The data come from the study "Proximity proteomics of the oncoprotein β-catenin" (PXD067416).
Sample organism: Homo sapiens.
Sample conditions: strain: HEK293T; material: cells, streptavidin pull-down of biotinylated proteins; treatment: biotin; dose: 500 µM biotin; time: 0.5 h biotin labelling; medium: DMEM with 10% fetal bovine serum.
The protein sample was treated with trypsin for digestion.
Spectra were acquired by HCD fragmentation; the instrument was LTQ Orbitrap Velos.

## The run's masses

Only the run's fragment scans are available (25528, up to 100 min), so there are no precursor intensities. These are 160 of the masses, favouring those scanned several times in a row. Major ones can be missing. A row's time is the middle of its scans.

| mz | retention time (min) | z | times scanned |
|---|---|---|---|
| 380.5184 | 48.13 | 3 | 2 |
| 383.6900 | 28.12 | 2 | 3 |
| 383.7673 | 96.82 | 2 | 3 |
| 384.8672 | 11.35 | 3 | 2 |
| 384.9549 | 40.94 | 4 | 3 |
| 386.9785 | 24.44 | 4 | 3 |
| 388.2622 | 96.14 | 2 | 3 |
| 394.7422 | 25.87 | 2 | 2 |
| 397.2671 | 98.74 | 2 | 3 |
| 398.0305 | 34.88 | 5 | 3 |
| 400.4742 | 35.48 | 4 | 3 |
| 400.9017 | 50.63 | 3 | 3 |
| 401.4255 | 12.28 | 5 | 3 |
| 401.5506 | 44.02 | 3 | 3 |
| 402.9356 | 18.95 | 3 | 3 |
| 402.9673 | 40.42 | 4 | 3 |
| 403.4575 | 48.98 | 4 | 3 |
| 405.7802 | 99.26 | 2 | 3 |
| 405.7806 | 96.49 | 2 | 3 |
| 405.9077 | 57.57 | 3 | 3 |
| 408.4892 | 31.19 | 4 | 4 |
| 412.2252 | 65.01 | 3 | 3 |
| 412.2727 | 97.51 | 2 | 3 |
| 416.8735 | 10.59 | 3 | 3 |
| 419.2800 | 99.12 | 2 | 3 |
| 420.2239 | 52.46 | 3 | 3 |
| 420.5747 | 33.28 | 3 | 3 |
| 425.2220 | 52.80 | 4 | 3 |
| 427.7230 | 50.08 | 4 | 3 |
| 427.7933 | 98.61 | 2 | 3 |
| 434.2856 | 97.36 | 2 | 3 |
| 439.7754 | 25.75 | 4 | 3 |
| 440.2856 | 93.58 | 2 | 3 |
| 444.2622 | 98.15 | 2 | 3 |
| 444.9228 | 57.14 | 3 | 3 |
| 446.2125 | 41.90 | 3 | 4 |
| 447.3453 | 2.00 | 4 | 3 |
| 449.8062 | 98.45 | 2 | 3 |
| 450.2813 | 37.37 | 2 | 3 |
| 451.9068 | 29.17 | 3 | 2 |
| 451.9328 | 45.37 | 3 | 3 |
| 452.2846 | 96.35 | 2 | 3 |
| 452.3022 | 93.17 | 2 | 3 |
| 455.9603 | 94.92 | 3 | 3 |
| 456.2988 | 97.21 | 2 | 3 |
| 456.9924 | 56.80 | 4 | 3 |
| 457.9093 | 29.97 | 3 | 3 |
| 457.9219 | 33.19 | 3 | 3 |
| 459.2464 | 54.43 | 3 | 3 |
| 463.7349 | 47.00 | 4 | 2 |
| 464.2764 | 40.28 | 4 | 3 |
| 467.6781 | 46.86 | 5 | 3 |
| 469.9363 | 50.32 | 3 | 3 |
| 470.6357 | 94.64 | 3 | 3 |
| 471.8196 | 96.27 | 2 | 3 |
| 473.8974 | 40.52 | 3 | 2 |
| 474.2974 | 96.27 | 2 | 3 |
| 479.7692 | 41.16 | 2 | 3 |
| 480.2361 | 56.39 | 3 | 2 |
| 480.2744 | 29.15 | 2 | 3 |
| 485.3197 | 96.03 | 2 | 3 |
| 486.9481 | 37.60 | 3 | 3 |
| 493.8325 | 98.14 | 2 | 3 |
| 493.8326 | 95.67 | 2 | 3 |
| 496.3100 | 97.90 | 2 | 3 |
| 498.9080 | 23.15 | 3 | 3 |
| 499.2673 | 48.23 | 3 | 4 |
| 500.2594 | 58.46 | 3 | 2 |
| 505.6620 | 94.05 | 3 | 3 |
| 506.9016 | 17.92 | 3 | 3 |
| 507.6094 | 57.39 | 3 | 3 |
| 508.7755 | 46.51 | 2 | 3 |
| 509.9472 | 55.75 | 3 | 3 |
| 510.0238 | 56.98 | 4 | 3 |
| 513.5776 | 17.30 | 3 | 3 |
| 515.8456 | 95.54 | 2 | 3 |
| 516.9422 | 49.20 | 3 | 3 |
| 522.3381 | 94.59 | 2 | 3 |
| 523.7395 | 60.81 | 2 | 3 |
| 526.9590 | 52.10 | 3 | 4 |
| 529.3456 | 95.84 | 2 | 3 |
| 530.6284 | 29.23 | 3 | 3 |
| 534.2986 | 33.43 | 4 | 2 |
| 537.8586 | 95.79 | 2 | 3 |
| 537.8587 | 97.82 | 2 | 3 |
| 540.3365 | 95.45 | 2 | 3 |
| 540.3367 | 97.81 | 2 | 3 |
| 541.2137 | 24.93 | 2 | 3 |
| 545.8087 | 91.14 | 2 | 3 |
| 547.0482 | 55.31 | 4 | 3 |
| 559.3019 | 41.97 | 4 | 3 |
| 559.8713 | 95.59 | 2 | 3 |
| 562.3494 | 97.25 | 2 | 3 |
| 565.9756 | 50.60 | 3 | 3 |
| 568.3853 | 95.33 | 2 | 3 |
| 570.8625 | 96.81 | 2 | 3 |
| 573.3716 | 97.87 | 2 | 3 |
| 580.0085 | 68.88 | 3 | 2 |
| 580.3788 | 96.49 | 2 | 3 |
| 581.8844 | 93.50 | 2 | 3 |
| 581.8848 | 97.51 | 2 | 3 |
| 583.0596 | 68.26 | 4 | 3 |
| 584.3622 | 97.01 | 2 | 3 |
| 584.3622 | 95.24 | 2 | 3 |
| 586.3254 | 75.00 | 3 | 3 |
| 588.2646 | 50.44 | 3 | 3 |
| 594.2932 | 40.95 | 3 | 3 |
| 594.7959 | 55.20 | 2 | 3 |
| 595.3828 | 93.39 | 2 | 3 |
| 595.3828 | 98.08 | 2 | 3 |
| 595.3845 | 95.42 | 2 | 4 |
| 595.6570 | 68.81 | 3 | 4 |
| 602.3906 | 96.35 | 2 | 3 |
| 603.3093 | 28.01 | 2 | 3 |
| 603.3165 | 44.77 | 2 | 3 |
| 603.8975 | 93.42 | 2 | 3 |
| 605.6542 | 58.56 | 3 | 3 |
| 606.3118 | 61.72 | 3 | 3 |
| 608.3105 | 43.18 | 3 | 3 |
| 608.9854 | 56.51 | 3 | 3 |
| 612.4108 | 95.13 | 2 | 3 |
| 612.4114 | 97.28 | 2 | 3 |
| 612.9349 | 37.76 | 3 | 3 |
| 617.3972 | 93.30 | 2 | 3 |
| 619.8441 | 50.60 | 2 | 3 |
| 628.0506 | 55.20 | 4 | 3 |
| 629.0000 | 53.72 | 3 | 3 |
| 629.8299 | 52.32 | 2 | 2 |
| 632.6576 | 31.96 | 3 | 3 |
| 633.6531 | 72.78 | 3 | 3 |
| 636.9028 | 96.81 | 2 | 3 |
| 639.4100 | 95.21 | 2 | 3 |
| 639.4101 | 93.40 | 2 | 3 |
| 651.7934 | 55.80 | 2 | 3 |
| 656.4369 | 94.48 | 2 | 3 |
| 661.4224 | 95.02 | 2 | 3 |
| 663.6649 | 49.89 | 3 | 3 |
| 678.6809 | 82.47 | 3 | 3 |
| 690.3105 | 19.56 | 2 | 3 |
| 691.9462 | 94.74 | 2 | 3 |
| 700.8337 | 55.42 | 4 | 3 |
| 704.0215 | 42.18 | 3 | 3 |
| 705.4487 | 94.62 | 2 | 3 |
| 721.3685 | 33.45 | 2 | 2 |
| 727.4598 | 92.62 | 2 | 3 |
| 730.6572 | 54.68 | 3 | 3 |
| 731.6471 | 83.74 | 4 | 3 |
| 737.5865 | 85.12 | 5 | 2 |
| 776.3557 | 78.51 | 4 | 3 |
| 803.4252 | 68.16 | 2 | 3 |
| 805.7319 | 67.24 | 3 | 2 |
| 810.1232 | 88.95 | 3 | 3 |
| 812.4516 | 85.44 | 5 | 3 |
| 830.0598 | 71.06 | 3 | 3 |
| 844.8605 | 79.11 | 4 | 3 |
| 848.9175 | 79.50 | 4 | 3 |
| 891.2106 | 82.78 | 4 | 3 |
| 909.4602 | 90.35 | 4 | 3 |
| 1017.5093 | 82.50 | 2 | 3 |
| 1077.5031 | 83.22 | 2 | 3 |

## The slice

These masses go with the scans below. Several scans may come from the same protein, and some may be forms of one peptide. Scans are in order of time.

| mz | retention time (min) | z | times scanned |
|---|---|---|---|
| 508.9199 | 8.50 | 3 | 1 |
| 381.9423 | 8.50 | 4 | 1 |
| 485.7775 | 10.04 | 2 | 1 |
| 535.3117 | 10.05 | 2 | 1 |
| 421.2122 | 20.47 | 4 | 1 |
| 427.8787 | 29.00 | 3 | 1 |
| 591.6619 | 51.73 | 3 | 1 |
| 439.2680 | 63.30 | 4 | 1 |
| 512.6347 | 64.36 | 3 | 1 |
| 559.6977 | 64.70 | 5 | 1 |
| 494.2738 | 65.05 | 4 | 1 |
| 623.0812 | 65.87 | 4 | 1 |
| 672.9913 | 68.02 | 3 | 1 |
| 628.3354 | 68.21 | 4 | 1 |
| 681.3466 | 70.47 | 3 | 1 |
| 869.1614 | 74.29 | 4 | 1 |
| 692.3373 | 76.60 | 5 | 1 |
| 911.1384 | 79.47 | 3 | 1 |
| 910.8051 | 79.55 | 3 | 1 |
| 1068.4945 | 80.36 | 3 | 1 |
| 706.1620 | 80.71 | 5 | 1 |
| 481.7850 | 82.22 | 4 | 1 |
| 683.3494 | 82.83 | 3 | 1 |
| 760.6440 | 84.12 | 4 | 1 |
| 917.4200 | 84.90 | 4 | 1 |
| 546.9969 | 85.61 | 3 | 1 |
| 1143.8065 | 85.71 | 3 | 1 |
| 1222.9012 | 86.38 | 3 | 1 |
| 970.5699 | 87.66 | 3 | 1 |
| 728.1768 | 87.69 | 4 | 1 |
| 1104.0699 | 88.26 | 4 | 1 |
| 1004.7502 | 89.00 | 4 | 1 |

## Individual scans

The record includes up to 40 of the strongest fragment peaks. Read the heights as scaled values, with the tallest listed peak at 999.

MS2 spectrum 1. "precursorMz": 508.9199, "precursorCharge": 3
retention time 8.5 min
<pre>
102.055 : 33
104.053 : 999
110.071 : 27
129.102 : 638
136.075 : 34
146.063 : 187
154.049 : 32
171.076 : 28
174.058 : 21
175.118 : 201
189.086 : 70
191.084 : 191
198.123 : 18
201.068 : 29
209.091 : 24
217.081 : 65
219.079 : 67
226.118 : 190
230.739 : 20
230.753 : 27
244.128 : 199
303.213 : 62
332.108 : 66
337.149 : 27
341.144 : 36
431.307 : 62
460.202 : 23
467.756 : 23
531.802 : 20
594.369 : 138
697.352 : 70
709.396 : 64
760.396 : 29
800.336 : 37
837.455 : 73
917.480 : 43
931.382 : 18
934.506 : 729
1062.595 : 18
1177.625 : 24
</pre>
Assignments:
- 102.055: imm(E)
- 104.053: imm(M)
- 136.075: imm(Y)
- 175.118: y1
- 189.086: internal SE-CO
- 191.084: a2
- 198.123: internal PQ-CO
- 201.068: b2-H2O
- 217.081: internal SE
- 219.079: b2
- 226.118: internal PQ
- 244.128: internal DK
- 303.213: y2
- 332.108: internal SED
- 341.144: internal PQD
- 431.307: y3
- 460.202: internal SEDK
- 467.756: y7 2+
- 531.802: y8 2+
- 594.369: y4
- 697.352: y11 2+
- 709.396: y5
- 760.396: internal PQDYKK
- 837.455: y6
- 917.480: y7-NH3
- 931.382: b8
- 934.506: y7
- 1062.595: y8
- 1177.625: y9
Best match: MSEDKPQDYKKR
Match confidence: 0.99

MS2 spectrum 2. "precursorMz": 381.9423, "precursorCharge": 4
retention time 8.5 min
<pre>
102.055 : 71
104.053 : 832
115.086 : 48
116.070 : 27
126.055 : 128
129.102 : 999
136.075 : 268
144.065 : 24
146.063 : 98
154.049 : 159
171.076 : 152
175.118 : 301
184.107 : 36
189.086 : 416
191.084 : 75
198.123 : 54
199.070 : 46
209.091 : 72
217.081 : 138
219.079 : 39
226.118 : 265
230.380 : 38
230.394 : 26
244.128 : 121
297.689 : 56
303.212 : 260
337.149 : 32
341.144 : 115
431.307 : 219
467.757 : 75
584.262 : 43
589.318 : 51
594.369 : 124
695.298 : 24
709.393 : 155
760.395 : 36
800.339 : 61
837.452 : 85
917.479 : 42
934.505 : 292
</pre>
Same neutral mass as scan 1, in a different charge state and at about the same time. The peaks in common include that scan's y1, y2, y3, y4, y5, y6, y7 and y7 2+.
Assignments:
- 102.055: imm(E)
- 104.053: imm(M)
- 136.075: imm(Y)
- 175.118: y1
- 189.086: internal SE-CO
- 191.084: a2
- 198.123: internal PQ-CO
- 199.070: internal SE-H2O
- 217.081: internal SE
- 219.079: b2
- 226.118: internal PQ
- 244.128: internal DK
- 297.689: y4 2+
- 303.212: y2
- 341.144: internal PQD
- 431.307: y3
- 467.757: y7 2+
- 589.318: y9 2+
- 594.369: y4
- 709.393: y5
- 760.395: internal PQDYKK
- 837.452: y6
- 917.479: y7-NH3
- 934.505: y7
Best match: MSEDKPQDYKKR
Match confidence: 0.99

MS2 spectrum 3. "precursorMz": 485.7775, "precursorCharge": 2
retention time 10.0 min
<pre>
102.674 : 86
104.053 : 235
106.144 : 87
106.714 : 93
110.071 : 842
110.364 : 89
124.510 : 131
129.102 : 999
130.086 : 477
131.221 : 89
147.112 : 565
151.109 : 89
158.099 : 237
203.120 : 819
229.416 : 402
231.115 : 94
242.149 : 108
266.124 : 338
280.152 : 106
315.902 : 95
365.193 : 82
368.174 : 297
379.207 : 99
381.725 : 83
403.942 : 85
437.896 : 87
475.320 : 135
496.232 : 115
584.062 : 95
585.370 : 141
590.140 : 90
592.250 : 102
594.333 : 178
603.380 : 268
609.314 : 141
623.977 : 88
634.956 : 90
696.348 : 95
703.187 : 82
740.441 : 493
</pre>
Assignments:
- 104.053: imm(M)
- 110.071: imm(H)
- 129.102: y1-H2O
- 130.086: y1-NH3
- 147.112: y1
- 203.120: a2
- 231.115: b2
- 242.149: internal QL
- 266.124: internal HQ
- 365.193: internal VHQ
- 368.174: b3
- 379.207: internal HQL
- 475.320: y4
- 496.232: b4
- 585.370: y5-H2O
- 603.380: y5
- 609.314: b5
- 696.348: b6
- 740.441: y6
Best match: MVHQLSKK
Match confidence: 0.99

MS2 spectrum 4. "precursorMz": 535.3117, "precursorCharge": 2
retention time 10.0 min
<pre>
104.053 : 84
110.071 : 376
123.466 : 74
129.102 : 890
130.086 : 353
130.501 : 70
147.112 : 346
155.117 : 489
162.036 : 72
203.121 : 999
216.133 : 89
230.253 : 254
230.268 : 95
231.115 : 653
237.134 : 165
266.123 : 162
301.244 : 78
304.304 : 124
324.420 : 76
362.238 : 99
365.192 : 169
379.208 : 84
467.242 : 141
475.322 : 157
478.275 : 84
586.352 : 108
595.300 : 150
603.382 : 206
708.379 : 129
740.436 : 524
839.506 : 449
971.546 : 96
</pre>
Compared with scan 3, this peptide measures about 99.07 Da heavier. Shared peaks include scan 3's y1, y4, y5 and y6. Moved by the same mass: that scan's b3 to 467.242 (b4 here), b4 to 595.300 (b5 here), b5 to 708.379 (b6 here).
Assignments:
- 104.053: imm(M)
- 110.071: imm(H)
- 129.102: y1-H2O
- 130.086: y1-NH3
- 147.112: y1
- 203.121: a2
- 216.133: internal SK
- 231.115: b2
- 237.134: internal VH
- 266.123: internal HQ
- 362.238: y3
- 365.192: internal VHQ
- 379.208: internal HQL
- 467.242: b4
- 475.322: y4
- 478.275: internal VHQL
- 586.352: y5-NH3
- 595.300: b5
- 603.382: y5
- 708.379: b6
- 740.436: y6
- 839.506: y7
Best match: VMVHQLSKK
Match confidence: 0.99

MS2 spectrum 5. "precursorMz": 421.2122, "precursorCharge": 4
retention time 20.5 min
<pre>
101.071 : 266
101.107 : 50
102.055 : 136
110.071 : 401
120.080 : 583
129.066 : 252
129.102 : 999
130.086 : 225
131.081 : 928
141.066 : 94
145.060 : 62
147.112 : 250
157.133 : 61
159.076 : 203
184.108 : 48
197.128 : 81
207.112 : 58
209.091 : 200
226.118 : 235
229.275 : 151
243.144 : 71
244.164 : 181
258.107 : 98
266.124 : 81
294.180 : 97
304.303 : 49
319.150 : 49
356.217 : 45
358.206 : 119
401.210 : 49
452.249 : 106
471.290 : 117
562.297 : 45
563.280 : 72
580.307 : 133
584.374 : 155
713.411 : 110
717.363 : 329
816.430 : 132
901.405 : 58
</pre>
Assignments:
- 101.071: imm(Q)
- 101.107: imm(K)
- 110.071: imm(H)
- 120.080: imm(F)
- 129.102: y1-H2O
- 130.086: y1-NH3
- 131.081: a2
- 141.066: b2-H2O
- 145.060: internal SG
- 147.112: y1
- 159.076: b2
- 243.144: internal NK
- 266.124: internal HQ
- 294.180: y2
- 401.210: b4
- 452.249: y4
- 562.297: y5-H2O
- 563.280: y5-NH3
- 580.307: y5
- 717.363: y6
- 816.430: y7
Best match: SANKSGSSFVHQASFK
Match confidence: 0.99

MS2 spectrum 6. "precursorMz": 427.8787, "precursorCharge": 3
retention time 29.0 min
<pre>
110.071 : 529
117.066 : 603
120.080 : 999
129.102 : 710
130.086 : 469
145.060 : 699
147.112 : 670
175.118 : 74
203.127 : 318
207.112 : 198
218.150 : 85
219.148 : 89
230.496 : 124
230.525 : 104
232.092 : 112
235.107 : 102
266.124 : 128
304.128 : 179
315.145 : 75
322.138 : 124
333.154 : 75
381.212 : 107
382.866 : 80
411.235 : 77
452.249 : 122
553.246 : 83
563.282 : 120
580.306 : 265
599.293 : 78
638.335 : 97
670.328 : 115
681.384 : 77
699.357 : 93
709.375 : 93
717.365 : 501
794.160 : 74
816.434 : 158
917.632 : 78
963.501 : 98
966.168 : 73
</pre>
Compared with scan 5, the neutral mass is about 400.21 Da lighter. Shared peaks include scan 5's y1, y4, y5, y6 and y7.
Assignments:
- 110.071: imm(H)
- 117.066: a2
- 120.080: imm(F)
- 129.102: y1-H2O
- 130.086: y1-NH3
- 145.060: b2
- 147.112: y1
- 207.112: internal SF-CO
- 232.092: b3
- 235.107: internal SF
- 266.124: internal HQ
- 304.128: internal SSF-H2O
- 322.138: internal SSF
- 381.212: y3
- 452.249: y4
- 563.282: y5-NH3
- 580.306: y5
- 699.357: y6-H2O
- 717.365: y6
- 816.434: y7
- 963.501: y8
Best match: SGSSFVHQASFK
Match confidence: 0.99

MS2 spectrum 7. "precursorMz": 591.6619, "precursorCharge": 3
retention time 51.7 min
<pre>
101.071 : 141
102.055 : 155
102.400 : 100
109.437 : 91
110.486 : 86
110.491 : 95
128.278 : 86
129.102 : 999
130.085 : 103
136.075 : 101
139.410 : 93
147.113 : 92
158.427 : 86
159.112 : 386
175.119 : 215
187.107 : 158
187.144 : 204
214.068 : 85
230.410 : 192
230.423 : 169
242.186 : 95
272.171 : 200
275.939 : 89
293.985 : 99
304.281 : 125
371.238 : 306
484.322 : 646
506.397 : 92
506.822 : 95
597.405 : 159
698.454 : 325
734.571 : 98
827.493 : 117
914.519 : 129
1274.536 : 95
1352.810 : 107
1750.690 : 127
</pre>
Assignments:
- 101.071: imm(Q)
- 102.055: imm(E)
- 175.119: y1
- 242.186: b2
- 272.171: y2
- 371.238: y3
- 484.322: y4
- 597.405: y5
- 698.454: y6
- 827.493: y7
- 914.519: y8
Best match: LKSVESSQSETLIVPR
Match confidence: 0.99

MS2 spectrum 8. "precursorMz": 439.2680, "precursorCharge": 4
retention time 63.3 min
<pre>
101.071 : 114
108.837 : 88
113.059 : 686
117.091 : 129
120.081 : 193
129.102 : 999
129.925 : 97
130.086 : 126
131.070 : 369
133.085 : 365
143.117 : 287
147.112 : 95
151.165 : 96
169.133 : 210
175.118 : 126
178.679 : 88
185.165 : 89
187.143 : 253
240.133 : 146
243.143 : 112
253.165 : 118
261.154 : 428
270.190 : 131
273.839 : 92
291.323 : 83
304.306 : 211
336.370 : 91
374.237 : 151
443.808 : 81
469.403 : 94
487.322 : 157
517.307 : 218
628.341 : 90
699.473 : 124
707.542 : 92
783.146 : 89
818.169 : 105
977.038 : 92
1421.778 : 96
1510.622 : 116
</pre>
Assignments:
- 101.071: imm(Q)
- 129.102: y1-H2O
- 130.086: y1-NH3
- 147.112: y1
- 243.143: y2-H2O
- 253.165: b2-NH3
- 261.154: y2
- 270.190: b2
- 374.237: y3
- 487.322: y4
- 628.341: b5
- 699.473: y6
Best match: LRETQGIEKLVLINK
Match confidence: 0.99

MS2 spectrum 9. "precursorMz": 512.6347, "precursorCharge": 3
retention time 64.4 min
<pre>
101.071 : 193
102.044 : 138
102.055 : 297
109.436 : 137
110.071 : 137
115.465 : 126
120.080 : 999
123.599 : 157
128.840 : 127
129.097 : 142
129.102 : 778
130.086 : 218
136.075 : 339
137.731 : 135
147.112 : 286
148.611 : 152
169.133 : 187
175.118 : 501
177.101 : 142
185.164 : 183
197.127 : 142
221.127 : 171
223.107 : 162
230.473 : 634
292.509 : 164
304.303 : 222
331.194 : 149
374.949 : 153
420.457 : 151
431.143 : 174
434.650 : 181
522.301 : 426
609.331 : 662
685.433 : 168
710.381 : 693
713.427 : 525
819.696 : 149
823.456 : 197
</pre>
Assignments:
- 102.055: imm(E)
- 120.080: imm(F)
- 175.118: y1
- 522.301: y4
- 609.331: y5
- 685.433: a6
- 710.381: y6
- 713.427: b6
- 823.456: y7
Best match: KRLSVELTSSLFR
Match confidence: 0.90

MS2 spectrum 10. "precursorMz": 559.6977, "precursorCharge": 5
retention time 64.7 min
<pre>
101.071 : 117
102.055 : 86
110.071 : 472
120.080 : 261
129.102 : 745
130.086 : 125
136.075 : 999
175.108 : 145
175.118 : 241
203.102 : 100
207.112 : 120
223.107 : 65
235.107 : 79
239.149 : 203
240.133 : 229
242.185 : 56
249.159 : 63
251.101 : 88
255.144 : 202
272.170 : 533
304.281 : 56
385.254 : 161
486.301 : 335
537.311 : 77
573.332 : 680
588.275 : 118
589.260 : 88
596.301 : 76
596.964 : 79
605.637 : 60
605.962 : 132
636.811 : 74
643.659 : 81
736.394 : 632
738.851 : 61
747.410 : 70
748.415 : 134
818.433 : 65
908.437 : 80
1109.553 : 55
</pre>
Assignments:
- 101.071: a1
- 110.071: imm(H)
- 120.080: b2-H2O 2+
- 136.075: imm(Y)
- 175.118: y1
- 207.112: internal FS-CO
- 223.107: internal YS-CO
- 235.107: internal FS
- 239.149: b2-H2O
- 240.133: b2-NH3
- 242.185: internal LK
- 251.101: internal YS
- 255.144: y2-NH3
- 272.170: y2
- 385.254: y3
- 486.301: y4
- 573.332: y5
- 588.275: b5-H2O
- 589.260: b5-NH3
- 736.394: y6
- 908.437: b16-NH3 2+
Best match: QKFSDLKLNGPQDHSHLLYSTIPR
Match confidence: 0.90

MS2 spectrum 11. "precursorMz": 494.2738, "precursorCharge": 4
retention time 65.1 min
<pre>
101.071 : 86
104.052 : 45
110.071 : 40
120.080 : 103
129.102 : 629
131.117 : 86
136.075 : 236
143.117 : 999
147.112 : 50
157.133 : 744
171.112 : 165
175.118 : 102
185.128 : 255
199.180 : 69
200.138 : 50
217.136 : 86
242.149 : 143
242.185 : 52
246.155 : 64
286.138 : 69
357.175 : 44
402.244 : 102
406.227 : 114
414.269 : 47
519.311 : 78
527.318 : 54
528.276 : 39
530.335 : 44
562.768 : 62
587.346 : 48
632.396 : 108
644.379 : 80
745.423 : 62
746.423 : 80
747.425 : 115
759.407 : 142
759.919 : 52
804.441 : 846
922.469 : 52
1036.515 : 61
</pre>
Assignments:
- 101.071: imm(Q)
- 136.075: imm(Y)
- 143.117: a2
- 171.112: b2
- 175.118: y1
- 200.138: a3
- 286.138: internal IGD
- 402.244: y3
- 530.335: y4
- 644.379: y5
- 759.407: y6
- 759.919: y12 2+
- 922.469: y7
- 1036.515: y8
Best match: GIGDIKILQNYDNKQVR
Match confidence: 0.99

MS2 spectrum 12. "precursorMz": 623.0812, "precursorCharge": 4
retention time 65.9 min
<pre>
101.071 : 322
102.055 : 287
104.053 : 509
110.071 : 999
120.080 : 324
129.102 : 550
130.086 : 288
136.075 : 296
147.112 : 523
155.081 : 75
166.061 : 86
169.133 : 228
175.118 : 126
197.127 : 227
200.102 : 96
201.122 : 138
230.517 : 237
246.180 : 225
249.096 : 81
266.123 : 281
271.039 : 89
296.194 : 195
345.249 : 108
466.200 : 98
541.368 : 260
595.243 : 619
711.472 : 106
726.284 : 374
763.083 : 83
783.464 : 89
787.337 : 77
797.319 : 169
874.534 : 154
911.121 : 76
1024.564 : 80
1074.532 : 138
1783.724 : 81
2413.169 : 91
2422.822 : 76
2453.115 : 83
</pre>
Assignments:
- 101.071: imm(Q)
- 102.055: imm(E)
- 104.053: imm(M)
- 110.071: imm(H)
- 129.102: y1-H2O
- 130.086: y1-NH3
- 136.075: imm(Y)
- 147.112: y1
- 169.133: internal PV-CO
- 197.127: internal PV
- 200.102: internal AQ
- 246.180: y2
- 249.096: b2-NH3
- 266.123: b2
- 296.194: internal PVV
- 345.249: y3
- 466.200: b4
- 541.368: y5
- 595.243: b5
- 711.472: y7
- 726.284: b6
- 797.319: b7
- 874.534: y8
Best match: HQEAEMAQNAVRLHYGLPVVVK
Match confidence: 0.99

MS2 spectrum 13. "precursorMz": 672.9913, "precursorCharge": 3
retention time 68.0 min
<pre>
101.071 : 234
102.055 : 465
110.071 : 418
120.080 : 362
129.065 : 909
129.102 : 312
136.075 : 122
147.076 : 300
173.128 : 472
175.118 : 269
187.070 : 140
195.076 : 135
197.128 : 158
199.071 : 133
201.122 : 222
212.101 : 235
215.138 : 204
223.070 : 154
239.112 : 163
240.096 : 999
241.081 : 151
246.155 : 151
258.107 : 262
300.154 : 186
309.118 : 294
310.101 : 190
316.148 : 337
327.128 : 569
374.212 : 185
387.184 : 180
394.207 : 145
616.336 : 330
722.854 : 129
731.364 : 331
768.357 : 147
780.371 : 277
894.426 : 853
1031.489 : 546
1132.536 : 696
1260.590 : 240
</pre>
Assignments:
- 101.071: imm(Q)
- 102.055: a1
- 110.071: imm(H)
- 136.075: imm(Y)
- 173.128: internal SL-CO
- 175.118: y1
- 187.070: internal DA
- 201.122: internal SL
- 239.112: internal TH
- 240.096: b2-H2O
- 241.081: b2-NH3
- 246.155: y2
- 258.107: b2
- 300.154: internal LDA
- 316.148: internal SLD
- 327.128: b3-H2O
- 374.212: y3
- 387.184: internal SLDA
- 616.336: y5
- 722.854: y12 2+
- 731.364: y6
- 780.371: y13 2+
- 894.426: y7
- 1031.489: y8
- 1132.536: y9
- 1260.590: y10
Best match: EQSLDALQTHYDELQAR
Match confidence: 0.99

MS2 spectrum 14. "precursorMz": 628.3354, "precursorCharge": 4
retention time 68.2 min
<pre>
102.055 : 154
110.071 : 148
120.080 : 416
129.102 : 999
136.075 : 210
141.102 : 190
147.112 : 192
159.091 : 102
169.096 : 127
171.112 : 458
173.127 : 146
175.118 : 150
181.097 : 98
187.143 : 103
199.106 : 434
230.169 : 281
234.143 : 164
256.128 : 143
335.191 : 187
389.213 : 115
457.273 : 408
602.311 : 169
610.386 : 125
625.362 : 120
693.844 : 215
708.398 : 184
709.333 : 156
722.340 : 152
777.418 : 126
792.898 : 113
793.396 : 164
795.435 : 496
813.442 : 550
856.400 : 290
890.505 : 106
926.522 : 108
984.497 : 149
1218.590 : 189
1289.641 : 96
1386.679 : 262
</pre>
Assignments:
- 102.055: imm(E)
- 120.080: b2-H2O 2+
- 129.102: y1-H2O
- 141.102: internal PA-CO
- 147.112: y1
- 159.091: y3-H2O 2+
- 169.096: internal PA
- 171.112: internal PT-CO
- 181.097: internal PT-H2O
- 199.106: internal PT
- 234.143: y2
- 256.128: internal PAS
- 335.191: y3
- 457.273: b4
- 625.362: b6
- 693.844: y13 2+
- 708.398: b7-H2O
- 709.333: y7
- 792.898: y15 2+
- 793.396: y15 2+ 13C
- 795.435: b8-H2O
- 813.442: b8
- 856.400: y8
- 926.522: b9
- 984.497: y9
- 1218.590: y11
- 1289.641: y12
- 1386.679: y13
Best match: KQSLPATSIPTPASFKFGTSETSK
Match confidence: 0.99

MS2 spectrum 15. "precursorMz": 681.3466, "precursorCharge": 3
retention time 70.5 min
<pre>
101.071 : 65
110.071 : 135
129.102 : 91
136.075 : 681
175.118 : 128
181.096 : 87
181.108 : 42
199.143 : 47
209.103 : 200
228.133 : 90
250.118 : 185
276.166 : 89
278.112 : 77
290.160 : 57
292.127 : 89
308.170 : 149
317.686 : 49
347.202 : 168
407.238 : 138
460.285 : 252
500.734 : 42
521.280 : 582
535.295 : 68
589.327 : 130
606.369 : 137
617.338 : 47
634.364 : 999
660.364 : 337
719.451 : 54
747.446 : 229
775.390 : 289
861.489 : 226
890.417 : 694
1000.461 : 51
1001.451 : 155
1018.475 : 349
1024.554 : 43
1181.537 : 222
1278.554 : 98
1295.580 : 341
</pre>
Assignments:
- 101.071: imm(Q)
- 110.071: imm(H)
- 136.075: imm(Y)
- 175.118: y1
- 181.108: a2
- 199.143: internal VV
- 209.103: b2
- 228.133: internal NL
- 250.118: internal NY-CO
- 276.166: y2
- 278.112: internal NY
- 290.160: b3-H2O
- 292.127: internal YQ
- 308.170: b3
- 317.686: b6 2+
- 347.202: y3
- 407.238: b4
- 460.285: y4
- 500.734: y9-H2O 2+
- 521.280: b5
- 589.327: y5
- 606.369: a6
- 617.338: b6-NH3
- 634.364: b6
- 660.364: y6
- 719.451: a7
- 747.446: b7
- 775.390: y7
- 861.489: b8
- 890.417: y8
- 1000.461: y9-H2O
- 1001.451: y9-NH3
- 1018.475: y9
- 1024.554: b9
- 1181.537: y10
- 1278.554: y11-NH3
- 1295.580: y11
Best match: HAVVNLINYQDDAELATR
Match confidence: 0.99

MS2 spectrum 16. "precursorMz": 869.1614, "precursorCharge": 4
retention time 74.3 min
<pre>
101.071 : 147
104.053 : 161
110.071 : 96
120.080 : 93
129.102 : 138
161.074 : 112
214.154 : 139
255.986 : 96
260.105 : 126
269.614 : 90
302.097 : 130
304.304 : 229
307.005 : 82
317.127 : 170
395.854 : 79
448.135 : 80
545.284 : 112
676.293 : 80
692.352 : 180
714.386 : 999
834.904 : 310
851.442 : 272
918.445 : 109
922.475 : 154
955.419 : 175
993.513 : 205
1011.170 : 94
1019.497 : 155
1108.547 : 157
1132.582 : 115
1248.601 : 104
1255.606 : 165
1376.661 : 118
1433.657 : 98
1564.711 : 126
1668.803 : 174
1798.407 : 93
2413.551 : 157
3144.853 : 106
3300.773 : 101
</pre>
Assignments:
- 101.071: imm(Q)
- 104.053: imm(M)
- 110.071: imm(H)
- 120.080: b2-NH3 2+
- 260.105: internal MQ
- 302.097: internal DEG
- 317.127: internal GMQ
- 545.284: b5
- 676.293: internal PSTQFD
- 692.352: b6
- 714.386: y6
- 834.904: y15 2+
- 851.442: y7
- 918.445: b8
- 922.475: y8
- 993.513: y9
- 1019.497: b9
- 1108.547: y10
- 1132.582: b10
- 1255.606: y11
- 1376.661: b12
- 1433.657: b13
- 1564.711: b14
- 1668.803: y15
Best match: VRAAM[Oxidation]FPETLDEGMQIPSTQFDAAHPTNVQR
Match confidence: 0.90

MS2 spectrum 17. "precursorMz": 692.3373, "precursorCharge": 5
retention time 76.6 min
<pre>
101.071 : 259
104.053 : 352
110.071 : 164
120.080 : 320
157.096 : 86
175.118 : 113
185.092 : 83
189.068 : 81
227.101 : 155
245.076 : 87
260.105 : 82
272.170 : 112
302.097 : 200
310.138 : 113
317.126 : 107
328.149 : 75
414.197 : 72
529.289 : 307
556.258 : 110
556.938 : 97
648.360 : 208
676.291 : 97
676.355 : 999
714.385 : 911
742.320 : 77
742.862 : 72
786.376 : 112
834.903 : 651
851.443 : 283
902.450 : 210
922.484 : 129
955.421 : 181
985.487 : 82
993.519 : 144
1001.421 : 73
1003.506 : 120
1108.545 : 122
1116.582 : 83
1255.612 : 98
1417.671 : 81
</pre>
Relative to scan 16, this peptide measures about 15.97 Da lighter. The peaks in common include scan 16's y6, y7, y8, y9, y10, y11 and y15 2+. Moved by the same mass: that scan's b13 to 1417.671.
Assignments:
- 101.071: imm(Q)
- 104.053: imm(M)
- 110.071: imm(H)
- 120.080: b2-NH3 2+
- 157.096: internal PS-CO
- 175.118: y1
- 185.092: internal PS
- 189.068: internal GM
- 227.101: internal PE
- 245.076: internal DE
- 260.105: internal MQ
- 302.097: internal DEG
- 310.138: internal PET-H2O
- 317.126: internal GMQ
- 328.149: internal PET
- 414.197: internal PSTQ
- 529.289: b5
- 556.258: internal PETLD
- 556.938: y15 3+
- 648.360: a6
- 676.291: internal PSTQFD
- 676.355: b6
- 714.385: y6
- 742.862: y13 2+
- 786.376: y14 2+
- 834.903: y15 2+
- 851.443: y7
- 902.450: b8
- 922.484: y8
- 985.487: b9-H2O
- 993.519: y9
- 1003.506: b9
- 1108.545: y10
- 1116.582: b10
- 1255.612: y11
- 1417.671: b13
Best match: VRAAMFPETLDEGMQIPSTQFDAAHPTNVQR
Match confidence: 0.99

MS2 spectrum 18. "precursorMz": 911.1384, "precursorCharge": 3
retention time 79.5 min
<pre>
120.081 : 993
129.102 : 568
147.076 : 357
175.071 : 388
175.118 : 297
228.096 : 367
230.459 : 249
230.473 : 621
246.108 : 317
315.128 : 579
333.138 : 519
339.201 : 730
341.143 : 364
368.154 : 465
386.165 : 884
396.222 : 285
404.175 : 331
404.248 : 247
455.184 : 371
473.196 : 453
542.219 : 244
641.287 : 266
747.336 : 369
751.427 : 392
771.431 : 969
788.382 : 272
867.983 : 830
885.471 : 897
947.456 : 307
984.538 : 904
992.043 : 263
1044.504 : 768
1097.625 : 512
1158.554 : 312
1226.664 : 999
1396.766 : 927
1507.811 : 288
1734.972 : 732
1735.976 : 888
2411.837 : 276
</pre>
Assignments:
- 120.081: imm(F)
- 129.102: y1-H2O
- 147.076: a2
- 175.071: b2
- 228.096: internal SGT-H2O
- 246.108: internal SGT
- 315.128: b4-H2O
- 333.138: b4
- 339.201: internal PLQ
- 386.165: b5-H2O
- 396.222: internal PLQG
- 404.175: b5
- 404.248: y3
- 473.196: b6-H2O
- 771.431: y7
- 867.983: y16 2+
- 885.471: y8
- 984.538: y9
- 992.043: y18 2+
- 1097.625: y10
- 1226.664: y11
- 1396.766: y13
- 1507.811: y14-NH3
- 1734.972: y16
- 1735.976: y16 13C
Best match: SSGTASSVAFTPLQGLEIVNPQAAEKK as its M+1 isotope
Match confidence: 0.90

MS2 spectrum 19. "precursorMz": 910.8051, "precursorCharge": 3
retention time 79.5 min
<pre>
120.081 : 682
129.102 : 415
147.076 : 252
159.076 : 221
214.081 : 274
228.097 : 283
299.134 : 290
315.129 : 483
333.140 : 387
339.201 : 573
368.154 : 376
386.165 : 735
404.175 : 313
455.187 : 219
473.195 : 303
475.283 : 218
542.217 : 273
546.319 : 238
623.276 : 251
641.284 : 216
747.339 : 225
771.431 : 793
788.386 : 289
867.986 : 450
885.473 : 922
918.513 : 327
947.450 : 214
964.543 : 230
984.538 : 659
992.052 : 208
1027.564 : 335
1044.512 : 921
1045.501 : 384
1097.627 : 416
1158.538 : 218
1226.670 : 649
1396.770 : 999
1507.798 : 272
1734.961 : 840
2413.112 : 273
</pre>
Assignments:
- 120.081: imm(F)
- 129.102: y1-H2O
- 147.076: a2
- 159.076: internal GT
- 214.081: b3-H2O
- 315.129: b4-H2O
- 333.140: b4
- 339.201: internal PLQ
- 386.165: b5-H2O
- 404.175: b5
- 473.195: b6-H2O
- 475.283: y4
- 546.319: y5
- 771.431: y7
- 867.986: y16 2+
- 885.473: y8
- 918.513: y17 2+
- 984.538: y9
- 992.052: y18 2+
- 1027.564: y19 2+
- 1097.627: y10
- 1226.670: y11
- 1396.770: y13
- 1507.798: y14-NH3
- 1734.961: y16
Best match: SSGTASSVAFTPLQGLEIVNPQAAEKK
Match confidence: 0.90

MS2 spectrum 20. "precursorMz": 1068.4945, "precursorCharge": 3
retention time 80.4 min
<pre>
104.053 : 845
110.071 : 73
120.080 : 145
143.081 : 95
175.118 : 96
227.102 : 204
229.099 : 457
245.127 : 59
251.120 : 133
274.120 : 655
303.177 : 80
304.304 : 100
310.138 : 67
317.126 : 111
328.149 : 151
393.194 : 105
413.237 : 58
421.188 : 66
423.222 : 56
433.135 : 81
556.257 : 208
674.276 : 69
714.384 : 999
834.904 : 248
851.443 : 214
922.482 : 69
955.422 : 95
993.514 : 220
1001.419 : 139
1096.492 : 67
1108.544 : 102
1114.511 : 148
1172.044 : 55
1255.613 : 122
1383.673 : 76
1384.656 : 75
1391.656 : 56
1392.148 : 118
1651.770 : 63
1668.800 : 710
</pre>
Relative to scan 17, this peptide measures about 254.19 Da lighter. Shared peaks include that scan's y1, y6, y7, y8, y9, y10, y11 and y15 2+.
Assignments:
- 104.053: imm(M)
- 110.071: imm(H)
- 120.080: imm(F)
- 143.081: b2
- 175.118: y1
- 227.102: internal PE
- 245.127: internal FP
- 274.120: b3
- 303.177: y2
- 310.138: internal PET-H2O
- 328.149: internal PET
- 393.194: a4
- 421.188: b4
- 433.135: internal DEGM
- 556.257: internal PETLD
- 714.384: y6
- 834.904: y15 2+
- 851.443: y7
- 922.482: y8
- 993.514: y9
- 1108.544: y10
- 1114.511: y20 2+
- 1255.613: y11
- 1383.673: y12
- 1384.656: y12 13C
- 1392.148: y25 2+
- 1651.770: y15-NH3
- 1668.800: y15
Best match: AAMFPETLDEGMQ[Deamidated]IPSTQFDAAHPTNVQR
Match confidence: 0.70
Lower-ranked matches: AAMFPETLDEGMQIPSTQFDAAHPTNVQR as its M+1 isotope (0.15); none of these (0.15)

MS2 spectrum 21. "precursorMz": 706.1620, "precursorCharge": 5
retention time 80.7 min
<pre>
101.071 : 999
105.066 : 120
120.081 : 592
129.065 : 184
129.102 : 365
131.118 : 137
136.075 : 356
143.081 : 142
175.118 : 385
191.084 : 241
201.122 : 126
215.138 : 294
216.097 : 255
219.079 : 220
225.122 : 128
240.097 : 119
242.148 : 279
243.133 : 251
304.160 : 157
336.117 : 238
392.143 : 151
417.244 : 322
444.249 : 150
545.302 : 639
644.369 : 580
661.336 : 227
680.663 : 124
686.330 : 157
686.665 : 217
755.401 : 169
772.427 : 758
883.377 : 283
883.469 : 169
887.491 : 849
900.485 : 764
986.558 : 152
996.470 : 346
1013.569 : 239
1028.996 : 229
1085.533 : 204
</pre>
Assignments:
- 101.071: imm(Q)
- 175.118: y1
- 191.084: a2
- 201.122: internal LS
- 215.138: internal LE-CO
- 216.097: internal NT
- 219.079: b2
- 225.122: internal LE-H2O
- 242.148: internal LQ
- 243.133: internal LE
- 304.160: y2
- 417.244: y3
- 444.249: internal LSKD
- 545.302: y4
- 644.369: y5
- 686.330: b18 3+
- 686.665: b18 3+ 13C
- 755.401: y6-NH3
- 772.427: y6
- 900.485: y7
- 1013.569: y8
- 1028.996: b18 2+
- 1085.533: b19 2+
Best match: SMLSKDNTVHDLRQQMTALQSQLQQVQLER as its M+1 isotope
Match confidence: 0.80
Lower-ranked matches: none of these (0.20)

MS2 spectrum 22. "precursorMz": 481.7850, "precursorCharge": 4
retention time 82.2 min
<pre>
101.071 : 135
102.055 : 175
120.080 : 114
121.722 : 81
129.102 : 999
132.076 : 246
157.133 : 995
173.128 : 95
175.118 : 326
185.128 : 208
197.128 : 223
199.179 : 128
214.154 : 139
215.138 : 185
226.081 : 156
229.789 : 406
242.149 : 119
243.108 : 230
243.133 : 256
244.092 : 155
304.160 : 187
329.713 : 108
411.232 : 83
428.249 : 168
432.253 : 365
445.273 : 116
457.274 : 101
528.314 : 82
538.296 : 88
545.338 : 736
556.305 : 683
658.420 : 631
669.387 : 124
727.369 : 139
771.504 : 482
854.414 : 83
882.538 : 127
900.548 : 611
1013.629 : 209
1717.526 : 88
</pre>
Assignments:
- 101.071: imm(Q)
- 102.055: imm(E)
- 157.133: a2
- 175.118: y1
- 185.128: b2
- 214.154: internal QI-CO
- 215.138: internal LE-CO
- 242.149: internal QI
- 243.108: internal NQ
- 243.133: internal LE
- 244.092: internal DQ
- 304.160: y2
- 329.713: y5 2+
- 428.249: b4
- 432.253: y3
- 528.314: y4-NH3
- 538.296: b5-H2O
- 545.338: y4
- 556.305: b5
- 658.420: y5
- 669.387: b6
- 771.504: y6
- 882.538: y7-H2O
- 900.548: y7
- 1013.629: y8
Best match: ALKDQINQLELLLKER
Match confidence: 0.99

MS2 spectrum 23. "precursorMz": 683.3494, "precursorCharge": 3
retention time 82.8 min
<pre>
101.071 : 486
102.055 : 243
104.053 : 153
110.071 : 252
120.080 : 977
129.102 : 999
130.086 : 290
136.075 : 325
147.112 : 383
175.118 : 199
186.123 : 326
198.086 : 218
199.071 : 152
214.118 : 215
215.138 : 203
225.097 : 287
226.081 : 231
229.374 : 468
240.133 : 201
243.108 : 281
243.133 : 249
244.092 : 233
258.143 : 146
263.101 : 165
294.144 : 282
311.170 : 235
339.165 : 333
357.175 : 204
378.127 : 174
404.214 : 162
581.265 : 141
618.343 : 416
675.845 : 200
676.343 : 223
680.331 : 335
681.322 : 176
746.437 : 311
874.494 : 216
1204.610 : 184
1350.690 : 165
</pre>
Assignments:
- 101.071: a1
- 102.055: imm(E)
- 120.080: imm(F)
- 129.102: y1-H2O
- 130.086: y1-NH3
- 147.112: y1
- 186.123: internal NV-CO
- 214.118: internal NV
- 215.138: internal TL
- 225.097: b2-H2O
- 226.081: b2-NH3
- 243.108: b2
- 243.133: internal LE
- 244.092: internal EN
- 258.143: y2-H2O
- 263.101: internal FD
- 339.165: b3-NH3
- 357.175: internal NLE
- 378.127: internal FDD
- 404.214: y3
- 581.265: b5-H2O
- 618.343: y5
- 675.845: y11 2+
- 676.343: y11 2+ 13C
- 680.331: b6-H2O
- 681.322: b6-NH3
- 746.437: y6
- 874.494: y7
- 1350.690: y11
Best match: QNLENVFDDVQKTLQEK
Match confidence: 0.90

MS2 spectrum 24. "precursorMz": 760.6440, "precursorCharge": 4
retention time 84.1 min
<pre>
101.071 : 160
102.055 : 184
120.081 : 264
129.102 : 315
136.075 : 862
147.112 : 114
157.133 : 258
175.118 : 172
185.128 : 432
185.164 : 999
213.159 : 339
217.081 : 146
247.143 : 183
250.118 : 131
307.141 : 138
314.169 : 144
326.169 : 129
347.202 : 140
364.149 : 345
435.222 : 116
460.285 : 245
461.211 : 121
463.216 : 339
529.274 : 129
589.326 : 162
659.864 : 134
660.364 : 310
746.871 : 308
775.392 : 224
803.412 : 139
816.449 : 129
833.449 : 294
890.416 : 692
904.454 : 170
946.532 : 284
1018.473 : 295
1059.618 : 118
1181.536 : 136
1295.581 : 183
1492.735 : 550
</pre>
Compared with scan 15, the neutral mass is about 997.53 Da heavier. The peaks in common include that scan's y4, y5, y6, y7, y8, y9, y10 and y11. Shifted by that mass, divided by the ion's charge: scan 15's b6 2+ to 816.449 (b15 2+ here).
Assignments:
- 101.071: imm(Q)
- 102.055: imm(E)
- 136.075: imm(Y)
- 157.133: a2
- 175.118: y1
- 185.128: b2
- 314.169: b3
- 347.202: y3
- 460.285: y4
- 589.326: y5
- 660.364: y6
- 775.392: y7
- 816.449: b15 2+
- 890.416: y8
- 1018.473: y9
- 1181.536: y10
- 1295.581: y11
Best match: LAEPSQMLKHAVVNLINYQDDAELATR
Match confidence: 0.99

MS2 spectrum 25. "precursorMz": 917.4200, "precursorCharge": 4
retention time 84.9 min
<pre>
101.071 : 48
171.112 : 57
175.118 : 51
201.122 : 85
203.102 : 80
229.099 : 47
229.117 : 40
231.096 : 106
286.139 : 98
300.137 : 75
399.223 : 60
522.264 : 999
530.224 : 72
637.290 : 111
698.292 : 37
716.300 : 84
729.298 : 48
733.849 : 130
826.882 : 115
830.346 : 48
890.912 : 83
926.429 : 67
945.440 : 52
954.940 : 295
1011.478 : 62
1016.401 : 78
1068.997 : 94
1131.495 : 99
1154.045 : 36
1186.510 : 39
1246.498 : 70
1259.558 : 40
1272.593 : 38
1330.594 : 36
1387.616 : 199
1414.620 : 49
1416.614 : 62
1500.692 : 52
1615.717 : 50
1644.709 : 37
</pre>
Assignments:
- 101.071: imm(Q)
- 171.112: internal LG
- 175.118: y1
- 201.122: internal DL-CO
- 203.102: a2
- 229.099: internal PM
- 229.117: internal DL
- 231.096: b2
- 286.139: internal DLG
- 300.137: internal PMA
- 399.223: internal DLGL
- 522.264: y4
- 530.224: b5
- 637.290: y5
- 698.292: b6-H2O
- 716.300: b6
- 729.298: internal PMAWNE
- 733.849: y12 2+
- 826.882: y14 2+
- 830.346: b7
- 890.912: y15 2+
- 926.429: y16 2+
- 954.940: y17 2+
- 1011.478: y18 2+
- 1068.997: y19 2+
- 1154.045: y21 2+
- 1246.498: b11
- 1416.614: b13
- 1644.709: b15
Best match: TEPMAWNETADLGLDIGAQGEPLGYRQDDPSYR as its M+1 isotope
Match confidence: 0.90

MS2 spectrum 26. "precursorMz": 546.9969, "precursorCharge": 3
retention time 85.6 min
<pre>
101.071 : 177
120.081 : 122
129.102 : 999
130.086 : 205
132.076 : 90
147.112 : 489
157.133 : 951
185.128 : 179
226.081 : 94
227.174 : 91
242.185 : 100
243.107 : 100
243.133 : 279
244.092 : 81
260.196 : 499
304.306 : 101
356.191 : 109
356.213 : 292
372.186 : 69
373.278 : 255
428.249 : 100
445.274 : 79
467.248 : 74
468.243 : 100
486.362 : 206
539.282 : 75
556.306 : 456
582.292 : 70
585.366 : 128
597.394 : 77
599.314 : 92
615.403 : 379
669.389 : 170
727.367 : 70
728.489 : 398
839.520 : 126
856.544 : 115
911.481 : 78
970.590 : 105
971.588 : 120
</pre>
Relative to scan 22, this peptide measures about 285.14 Da lighter. Recurring here: that scan's b2, b4, b5 and b6. Shifted by that mass: that scan's y3 to 147.112 (y1 here), y4 to 260.196 (y2 here), y5 to 373.278 (y3 here), y6 to 486.362 (y4 here), y7 to 615.403 (y5 here).
Assignments:
- 101.071: imm(Q)
- 129.102: y1-H2O
- 130.086: y1-NH3
- 147.112: y1
- 157.133: a2
- 185.128: b2
- 227.174: internal LL
- 242.185: y2-H2O
- 243.107: internal NQ
- 243.133: internal LE
- 244.092: internal DQ
- 260.196: y2
- 356.191: internal QIN
- 356.213: internal LEL
- 372.186: internal KDQ
- 373.278: y3
- 428.249: b4
- 486.362: y4
- 539.282: b5-NH3
- 556.306: b5
- 597.394: y5-H2O
- 615.403: y5
- 669.389: b6
- 728.489: y6
- 839.520: y7-NH3
- 856.544: y7
- 911.481: b8
- 970.590: y8
- 971.588: y8 13C
Best match: ALKDQINQLELLLK
Match confidence: 0.99

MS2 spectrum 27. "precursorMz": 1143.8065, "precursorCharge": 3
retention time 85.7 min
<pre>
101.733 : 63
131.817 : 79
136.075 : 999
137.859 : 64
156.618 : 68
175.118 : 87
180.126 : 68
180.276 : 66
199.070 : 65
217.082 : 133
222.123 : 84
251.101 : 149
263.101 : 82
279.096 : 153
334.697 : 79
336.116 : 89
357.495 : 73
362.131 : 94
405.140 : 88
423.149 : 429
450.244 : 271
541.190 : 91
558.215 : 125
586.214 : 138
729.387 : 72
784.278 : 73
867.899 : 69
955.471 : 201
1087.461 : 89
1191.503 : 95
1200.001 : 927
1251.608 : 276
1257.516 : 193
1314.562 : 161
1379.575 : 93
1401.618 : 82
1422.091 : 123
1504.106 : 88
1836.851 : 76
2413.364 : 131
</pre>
Assignments:
- 136.075: imm(Y)
- 175.118: y1
- 199.070: internal SE-H2O
- 217.082: internal SE
- 251.101: internal YS
- 279.096: internal YD
- 336.116: internal GYD
- 405.140: b4-H2O
- 423.149: b4
- 450.244: y3
- 558.215: a5
- 586.214: b5
- 784.278: b7-H2O
- 955.471: y7
- 1200.001: y19 2+
- 1257.516: y20 2+
- 1401.618: y11-NH3
- 1422.091: y23 2+
Best match: SGYDYSELDPEMEMAYEGQYDAYRDQFR as its M+1 isotope
Match confidence: 0.90

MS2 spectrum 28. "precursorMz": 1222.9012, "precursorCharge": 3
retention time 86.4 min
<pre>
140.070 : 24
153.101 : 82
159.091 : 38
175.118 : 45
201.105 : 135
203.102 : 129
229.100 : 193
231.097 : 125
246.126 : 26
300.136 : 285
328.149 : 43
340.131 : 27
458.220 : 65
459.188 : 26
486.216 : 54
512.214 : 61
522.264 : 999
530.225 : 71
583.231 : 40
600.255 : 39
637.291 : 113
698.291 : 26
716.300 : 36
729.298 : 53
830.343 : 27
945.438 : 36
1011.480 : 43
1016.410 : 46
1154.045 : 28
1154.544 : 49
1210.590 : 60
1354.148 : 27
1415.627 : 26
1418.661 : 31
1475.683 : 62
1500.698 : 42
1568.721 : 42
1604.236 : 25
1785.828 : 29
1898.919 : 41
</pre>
Assignments:
- 159.091: imm(W)
- 175.118: y1
- 201.105: internal PM-CO
- 203.102: a2
- 229.100: internal PM
- 231.097: b2
- 300.136: internal PMA
- 328.149: b3
- 459.188: b4
- 486.216: internal PMAW
- 512.214: b5-H2O
- 522.264: y4
- 530.225: b5
- 600.255: internal PMAWN
- 637.291: y5
- 698.291: b6-H2O
- 716.300: b6
- 729.298: internal PMAWNE
- 830.343: b7
- 1011.480: y18 2+
- 1154.045: y21 2+
- 1154.544: y21 2+ 13C
- 1210.590: y22 2+
- 1354.148: y25 2+
- 1418.661: y26 2+
- 1475.683: y27 2+
- 1568.721: y28 2+
- 1604.236: y29 2+
Best match: TEPMAWNETADLGLDIGAQGEPLGYRQDDPSYR as its M+1 isotope
Match confidence: 0.90

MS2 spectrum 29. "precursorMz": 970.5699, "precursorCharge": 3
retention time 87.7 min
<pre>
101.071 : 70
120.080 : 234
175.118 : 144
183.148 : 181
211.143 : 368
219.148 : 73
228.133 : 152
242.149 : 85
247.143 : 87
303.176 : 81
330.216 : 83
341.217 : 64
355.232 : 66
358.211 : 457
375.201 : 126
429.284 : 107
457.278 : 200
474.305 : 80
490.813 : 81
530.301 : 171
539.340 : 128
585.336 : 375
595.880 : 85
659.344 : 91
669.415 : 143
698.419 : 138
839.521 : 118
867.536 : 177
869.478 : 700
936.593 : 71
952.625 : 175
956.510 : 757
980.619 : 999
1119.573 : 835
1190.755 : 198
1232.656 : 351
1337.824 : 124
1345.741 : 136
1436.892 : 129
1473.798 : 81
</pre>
Assignments:
- 101.071: imm(Q)
- 120.080: imm(F)
- 175.118: y1
- 183.148: internal IP-CO
- 211.143: internal IP
- 219.148: internal FV-CO
- 228.133: internal LN
- 242.149: internal QL
- 247.143: internal FV
- 303.176: y2
- 341.217: internal VQL
- 355.232: internal QLL
- 358.211: internal PLF
- 375.201: internal FVQ
- 457.278: internal PLFV
- 490.813: b9 2+
- 530.301: y4
- 539.340: b10 2+
- 585.336: internal PLFVQ
- 595.880: b11 2+
- 659.344: y5
- 669.415: b12 2+
- 698.419: internal PLFVQL
- 839.521: b15 2+
- 867.536: b8
- 869.478: y7
- 952.625: a9
- 956.510: y8
- 980.619: b9
- 1119.573: y9
- 1190.755: b11
- 1232.656: y10
- 1337.824: b12
- 1345.741: y11
- 1436.892: b13
- 1473.798: y12
Best match: IVIRGLNTIPLFVQLLYSPIENIQR
Match confidence: 0.99

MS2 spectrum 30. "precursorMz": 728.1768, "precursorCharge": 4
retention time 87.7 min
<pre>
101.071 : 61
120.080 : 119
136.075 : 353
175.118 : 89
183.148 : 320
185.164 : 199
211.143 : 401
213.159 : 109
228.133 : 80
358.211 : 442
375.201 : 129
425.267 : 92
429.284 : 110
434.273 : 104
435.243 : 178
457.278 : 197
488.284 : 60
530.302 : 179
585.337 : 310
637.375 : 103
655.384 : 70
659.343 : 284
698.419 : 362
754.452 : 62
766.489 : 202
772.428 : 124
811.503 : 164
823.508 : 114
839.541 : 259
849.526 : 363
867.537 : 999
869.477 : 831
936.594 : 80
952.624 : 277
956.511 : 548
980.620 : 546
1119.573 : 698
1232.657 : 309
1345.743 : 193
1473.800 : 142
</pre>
Same neutral mass as scan 29, at another charge and at about the same time. Shared peaks include scan 29's y4, y5, y7, y8, y9, y10, y11 and y12.
Assignments:
- 101.071: imm(Q)
- 120.080: imm(F)
- 136.075: imm(Y)
- 175.118: y1
- 183.148: internal IP-CO
- 185.164: a2
- 211.143: internal IP
- 213.159: b2
- 228.133: internal LN
- 358.211: internal PLF
- 375.201: internal FVQ
- 425.267: b8-H2O 2+
- 434.273: b8 2+
- 435.243: y7 2+
- 457.278: internal PLFV
- 488.284: internal LFVQ
- 530.302: y4
- 585.337: internal PLFVQ
- 659.343: y5
- 698.419: internal PLFVQL
- 766.489: b7
- 772.428: y6
- 839.541: a8
- 849.526: b8-H2O
- 867.537: b8
- 869.477: y7
- 952.624: a9
- 956.511: y8
- 980.620: b9
- 1119.573: y9
- 1232.657: y10
- 1345.743: y11
- 1473.800: y12
Best match: IVIRGLNTIPLFVQLLYSPIENIQR
Match confidence: 0.99

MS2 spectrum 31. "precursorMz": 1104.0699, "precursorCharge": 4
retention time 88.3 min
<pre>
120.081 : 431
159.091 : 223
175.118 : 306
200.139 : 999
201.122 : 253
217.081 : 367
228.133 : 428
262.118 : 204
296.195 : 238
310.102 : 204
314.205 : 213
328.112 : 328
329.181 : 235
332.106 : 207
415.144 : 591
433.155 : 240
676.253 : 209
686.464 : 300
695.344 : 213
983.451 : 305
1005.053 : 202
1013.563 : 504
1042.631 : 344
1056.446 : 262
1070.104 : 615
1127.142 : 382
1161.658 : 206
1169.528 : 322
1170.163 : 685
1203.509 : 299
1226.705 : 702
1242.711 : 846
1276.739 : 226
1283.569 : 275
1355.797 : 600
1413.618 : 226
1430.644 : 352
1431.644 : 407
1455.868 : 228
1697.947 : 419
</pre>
Assignments:
- 120.081: imm(F)
- 159.091: imm(W)
- 175.118: y1
- 200.139: a2
- 201.122: internal TV
- 217.081: internal SE
- 228.133: b2
- 262.118: internal NF
- 296.195: internal TVI-H2O
- 314.205: internal TVI
- 329.181: internal LNT
- 332.106: internal SED
- 433.155: internal SEDT
- 686.464: y6
- 695.344: b7
- 983.451: b10
- 1005.053: y18-NH3 2+
- 1013.563: y18 2+
- 1042.631: y9
- 1070.104: y19 2+
- 1161.658: y21-NH3 2+
- 1169.528: b11
- 1170.163: y21 2+
- 1226.705: y22 2+
- 1242.711: y11
- 1283.569: b12
- 1355.797: y12
- 1413.618: b13-NH3
- 1430.644: b13
- 1431.644: b13 13C
- 1697.947: y15
Best match: NLPGGQQNSSWNFSEDTVISILNTINEVIAENLEAAKKLR
Match confidence: 0.90

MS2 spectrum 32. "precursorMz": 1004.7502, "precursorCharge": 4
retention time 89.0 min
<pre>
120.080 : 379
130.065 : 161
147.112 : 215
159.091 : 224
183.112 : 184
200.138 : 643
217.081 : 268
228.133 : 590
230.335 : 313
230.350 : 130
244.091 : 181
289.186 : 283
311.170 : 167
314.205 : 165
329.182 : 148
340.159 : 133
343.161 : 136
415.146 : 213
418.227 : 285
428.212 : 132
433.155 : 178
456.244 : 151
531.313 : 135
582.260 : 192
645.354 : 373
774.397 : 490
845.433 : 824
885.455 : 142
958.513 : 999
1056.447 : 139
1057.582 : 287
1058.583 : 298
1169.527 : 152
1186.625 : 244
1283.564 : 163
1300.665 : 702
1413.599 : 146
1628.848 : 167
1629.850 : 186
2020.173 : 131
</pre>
Compared with scan 31, the neutral mass is about 397.28 Da lighter. Shared peaks include that scan's b2, b11 and b12. Shifted by that mass: scan 31's y6 to 289.186 (y3 here), y9 to 645.354 (y6 here), y11 to 845.433 (y8 here), y12 to 958.513 (y9 here), y15 to 1300.665 (y12 here).
Assignments:
- 120.080: imm(F)
- 147.112: y1
- 159.091: imm(W)
- 200.138: a2
- 217.081: internal SE
- 228.133: b2
- 244.091: internal NE
- 289.186: y3
- 311.170: internal LNT-H2O
- 314.205: internal TVI
- 329.182: internal LNT
- 340.159: internal PGGQ
- 343.161: internal NEV
- 418.227: y4
- 428.212: internal IAEN
- 433.155: internal SEDT
- 456.244: internal INEV
- 531.313: y5
- 582.260: internal PGGQQN
- 645.354: y6
- 774.397: y7
- 845.433: y8
- 958.513: y9
- 1057.582: y10
- 1058.583: y10 13C
- 1169.527: b11
- 1186.625: y11
- 1283.564: b12
- 1300.665: y12
- 1413.599: b13-NH3
- 1628.848: y15
- 1629.850: y15 13C
Best match: NLPGGQQNSSWNFSEDTVISILNTINEVIAENLEAAK
Match confidence: 0.90

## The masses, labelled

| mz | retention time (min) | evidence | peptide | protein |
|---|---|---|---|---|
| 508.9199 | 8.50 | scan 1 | MSEDKPQDYKKR | CTNNB1 |
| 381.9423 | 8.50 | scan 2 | MSEDKPQDYKKR | CTNNB1 |
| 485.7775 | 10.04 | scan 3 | MVHQLSKK | CTNNB1 |
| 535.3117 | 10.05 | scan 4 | VMVHQLSKK | CTNNB1 |
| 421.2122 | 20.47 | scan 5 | SANKSGSSFVHQASFK | RANBP2 |
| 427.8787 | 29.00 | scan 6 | SGSSFVHQASFK | RANBP2 |
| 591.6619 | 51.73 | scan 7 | LKSVESSQSETLIVPR | GOLGA4 |
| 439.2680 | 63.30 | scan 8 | LRETQGIEKLVLINK | CTNND1 |
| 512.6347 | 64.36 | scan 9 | KRLSVELTSSLFR | CTNNB1 |
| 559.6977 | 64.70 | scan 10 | QKFSDLKLNGPQDHSHLLYSTIPR | CTNND1 |
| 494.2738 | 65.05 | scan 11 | GIGDIKILQNYDNKQVR | RANBP2 (or a close relative) |
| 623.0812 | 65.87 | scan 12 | HQEAEMAQNAVRLHYGLPVVVK | CTNNB1 |
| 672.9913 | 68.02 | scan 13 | EQSLDALQTHYDELQAR | GOLGA3 |
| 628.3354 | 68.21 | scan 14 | KQSLPATSIPTPASFKFGTSETSK | RANBP2 |
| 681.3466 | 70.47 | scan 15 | HAVVNLINYQDDAELATR | CTNNB1 |
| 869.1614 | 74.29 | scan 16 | VRAAM[Oxidation]FPETLDEGMQIPSTQFDAAHPTNVQR | CTNNB1 |
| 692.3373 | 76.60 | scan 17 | VRAAMFPETLDEGMQIPSTQFDAAHPTNVQR | CTNNB1 |
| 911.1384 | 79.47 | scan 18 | SSGTASSVAFTPLQGLEIVNPQAAEKK as its M+1 isotope | PRPF31 |
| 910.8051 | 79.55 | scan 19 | SSGTASSVAFTPLQGLEIVNPQAAEKK | PRPF31 |
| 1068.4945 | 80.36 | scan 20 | AAMFPETLDEGMQ[Deamidated]IPSTQFDAAHPTNVQR (modification uncertain) | CTNNB1 |
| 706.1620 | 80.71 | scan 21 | SMLSKDNTVHDLRQQMTALQSQLQQVQLER as its M+1 isotope (uncertain) | GOLGA3, if the peptide is right |
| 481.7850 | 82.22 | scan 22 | ALKDQINQLELLLKER | GOLGA4 |
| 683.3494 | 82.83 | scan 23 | QNLENVFDDVQKTLQEK | GOLGA4 |
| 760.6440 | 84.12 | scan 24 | LAEPSQMLKHAVVNLINYQDDAELATR | CTNNB1 |
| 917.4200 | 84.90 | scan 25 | TEPMAWNETADLGLDIGAQGEPLGYRQDDPSYR as its M+1 isotope | CTNNB1 |
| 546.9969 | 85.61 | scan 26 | ALKDQINQLELLLK | GOLGA4 |
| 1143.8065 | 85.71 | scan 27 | SGYDYSELDPEMEMAYEGQYDAYRDQFR as its M+1 isotope | AKAP8L |
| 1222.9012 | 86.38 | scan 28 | TEPMAWNETADLGLDIGAQGEPLGYRQDDPSYR as its M+1 isotope | CTNNB1 |
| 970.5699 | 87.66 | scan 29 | IVIRGLNTIPLFVQLLYSPIENIQR | CTNNB1 |
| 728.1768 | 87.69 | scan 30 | IVIRGLNTIPLFVQLLYSPIENIQR | CTNNB1 |
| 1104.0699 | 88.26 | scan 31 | NLPGGQQNSSWNFSEDTVISILNTINEVIAENLEAAKKLR | CTNND1 |
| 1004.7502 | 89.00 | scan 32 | NLPGGQQNSSWNFSEDTVISILNTINEVIAENLEAAK | CTNND1 |

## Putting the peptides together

- Scans 1, 2, 3, 4, 9, 12, 15, 16, 17, 20, 24, 25, 28, 29 and 30: 11 peptides of Catenin beta-1 (CTNNB1, P35222). These scans cover residues 94-151, 173-181, 475-496, 588-612 and 662-717 of its 781 residues.
- Scans 5, 6, 11 and 14: 4 peptides of E3 SUMO-protein ligase RanBP2 (RANBP2, P49792). These scans cover residues 1443-1458, 1507-1530 and 2353-2369 of its 3224 residues. 1 of the peptides could also come from a close relative.
- Scans 7, 22, 23 and 26: 4 peptides of Golgin subfamily A member 4 (GOLGA4, Q13439). These scans cover residues 753-768, 1695-1710 and 1829-1845 of its 2230 residues.
- Scans 8, 10, 31 and 32: 4 peptides of Catenin delta-1 (CTNND1, O60716). These scans cover residues 78-101 and 758-810 of its 968 residues.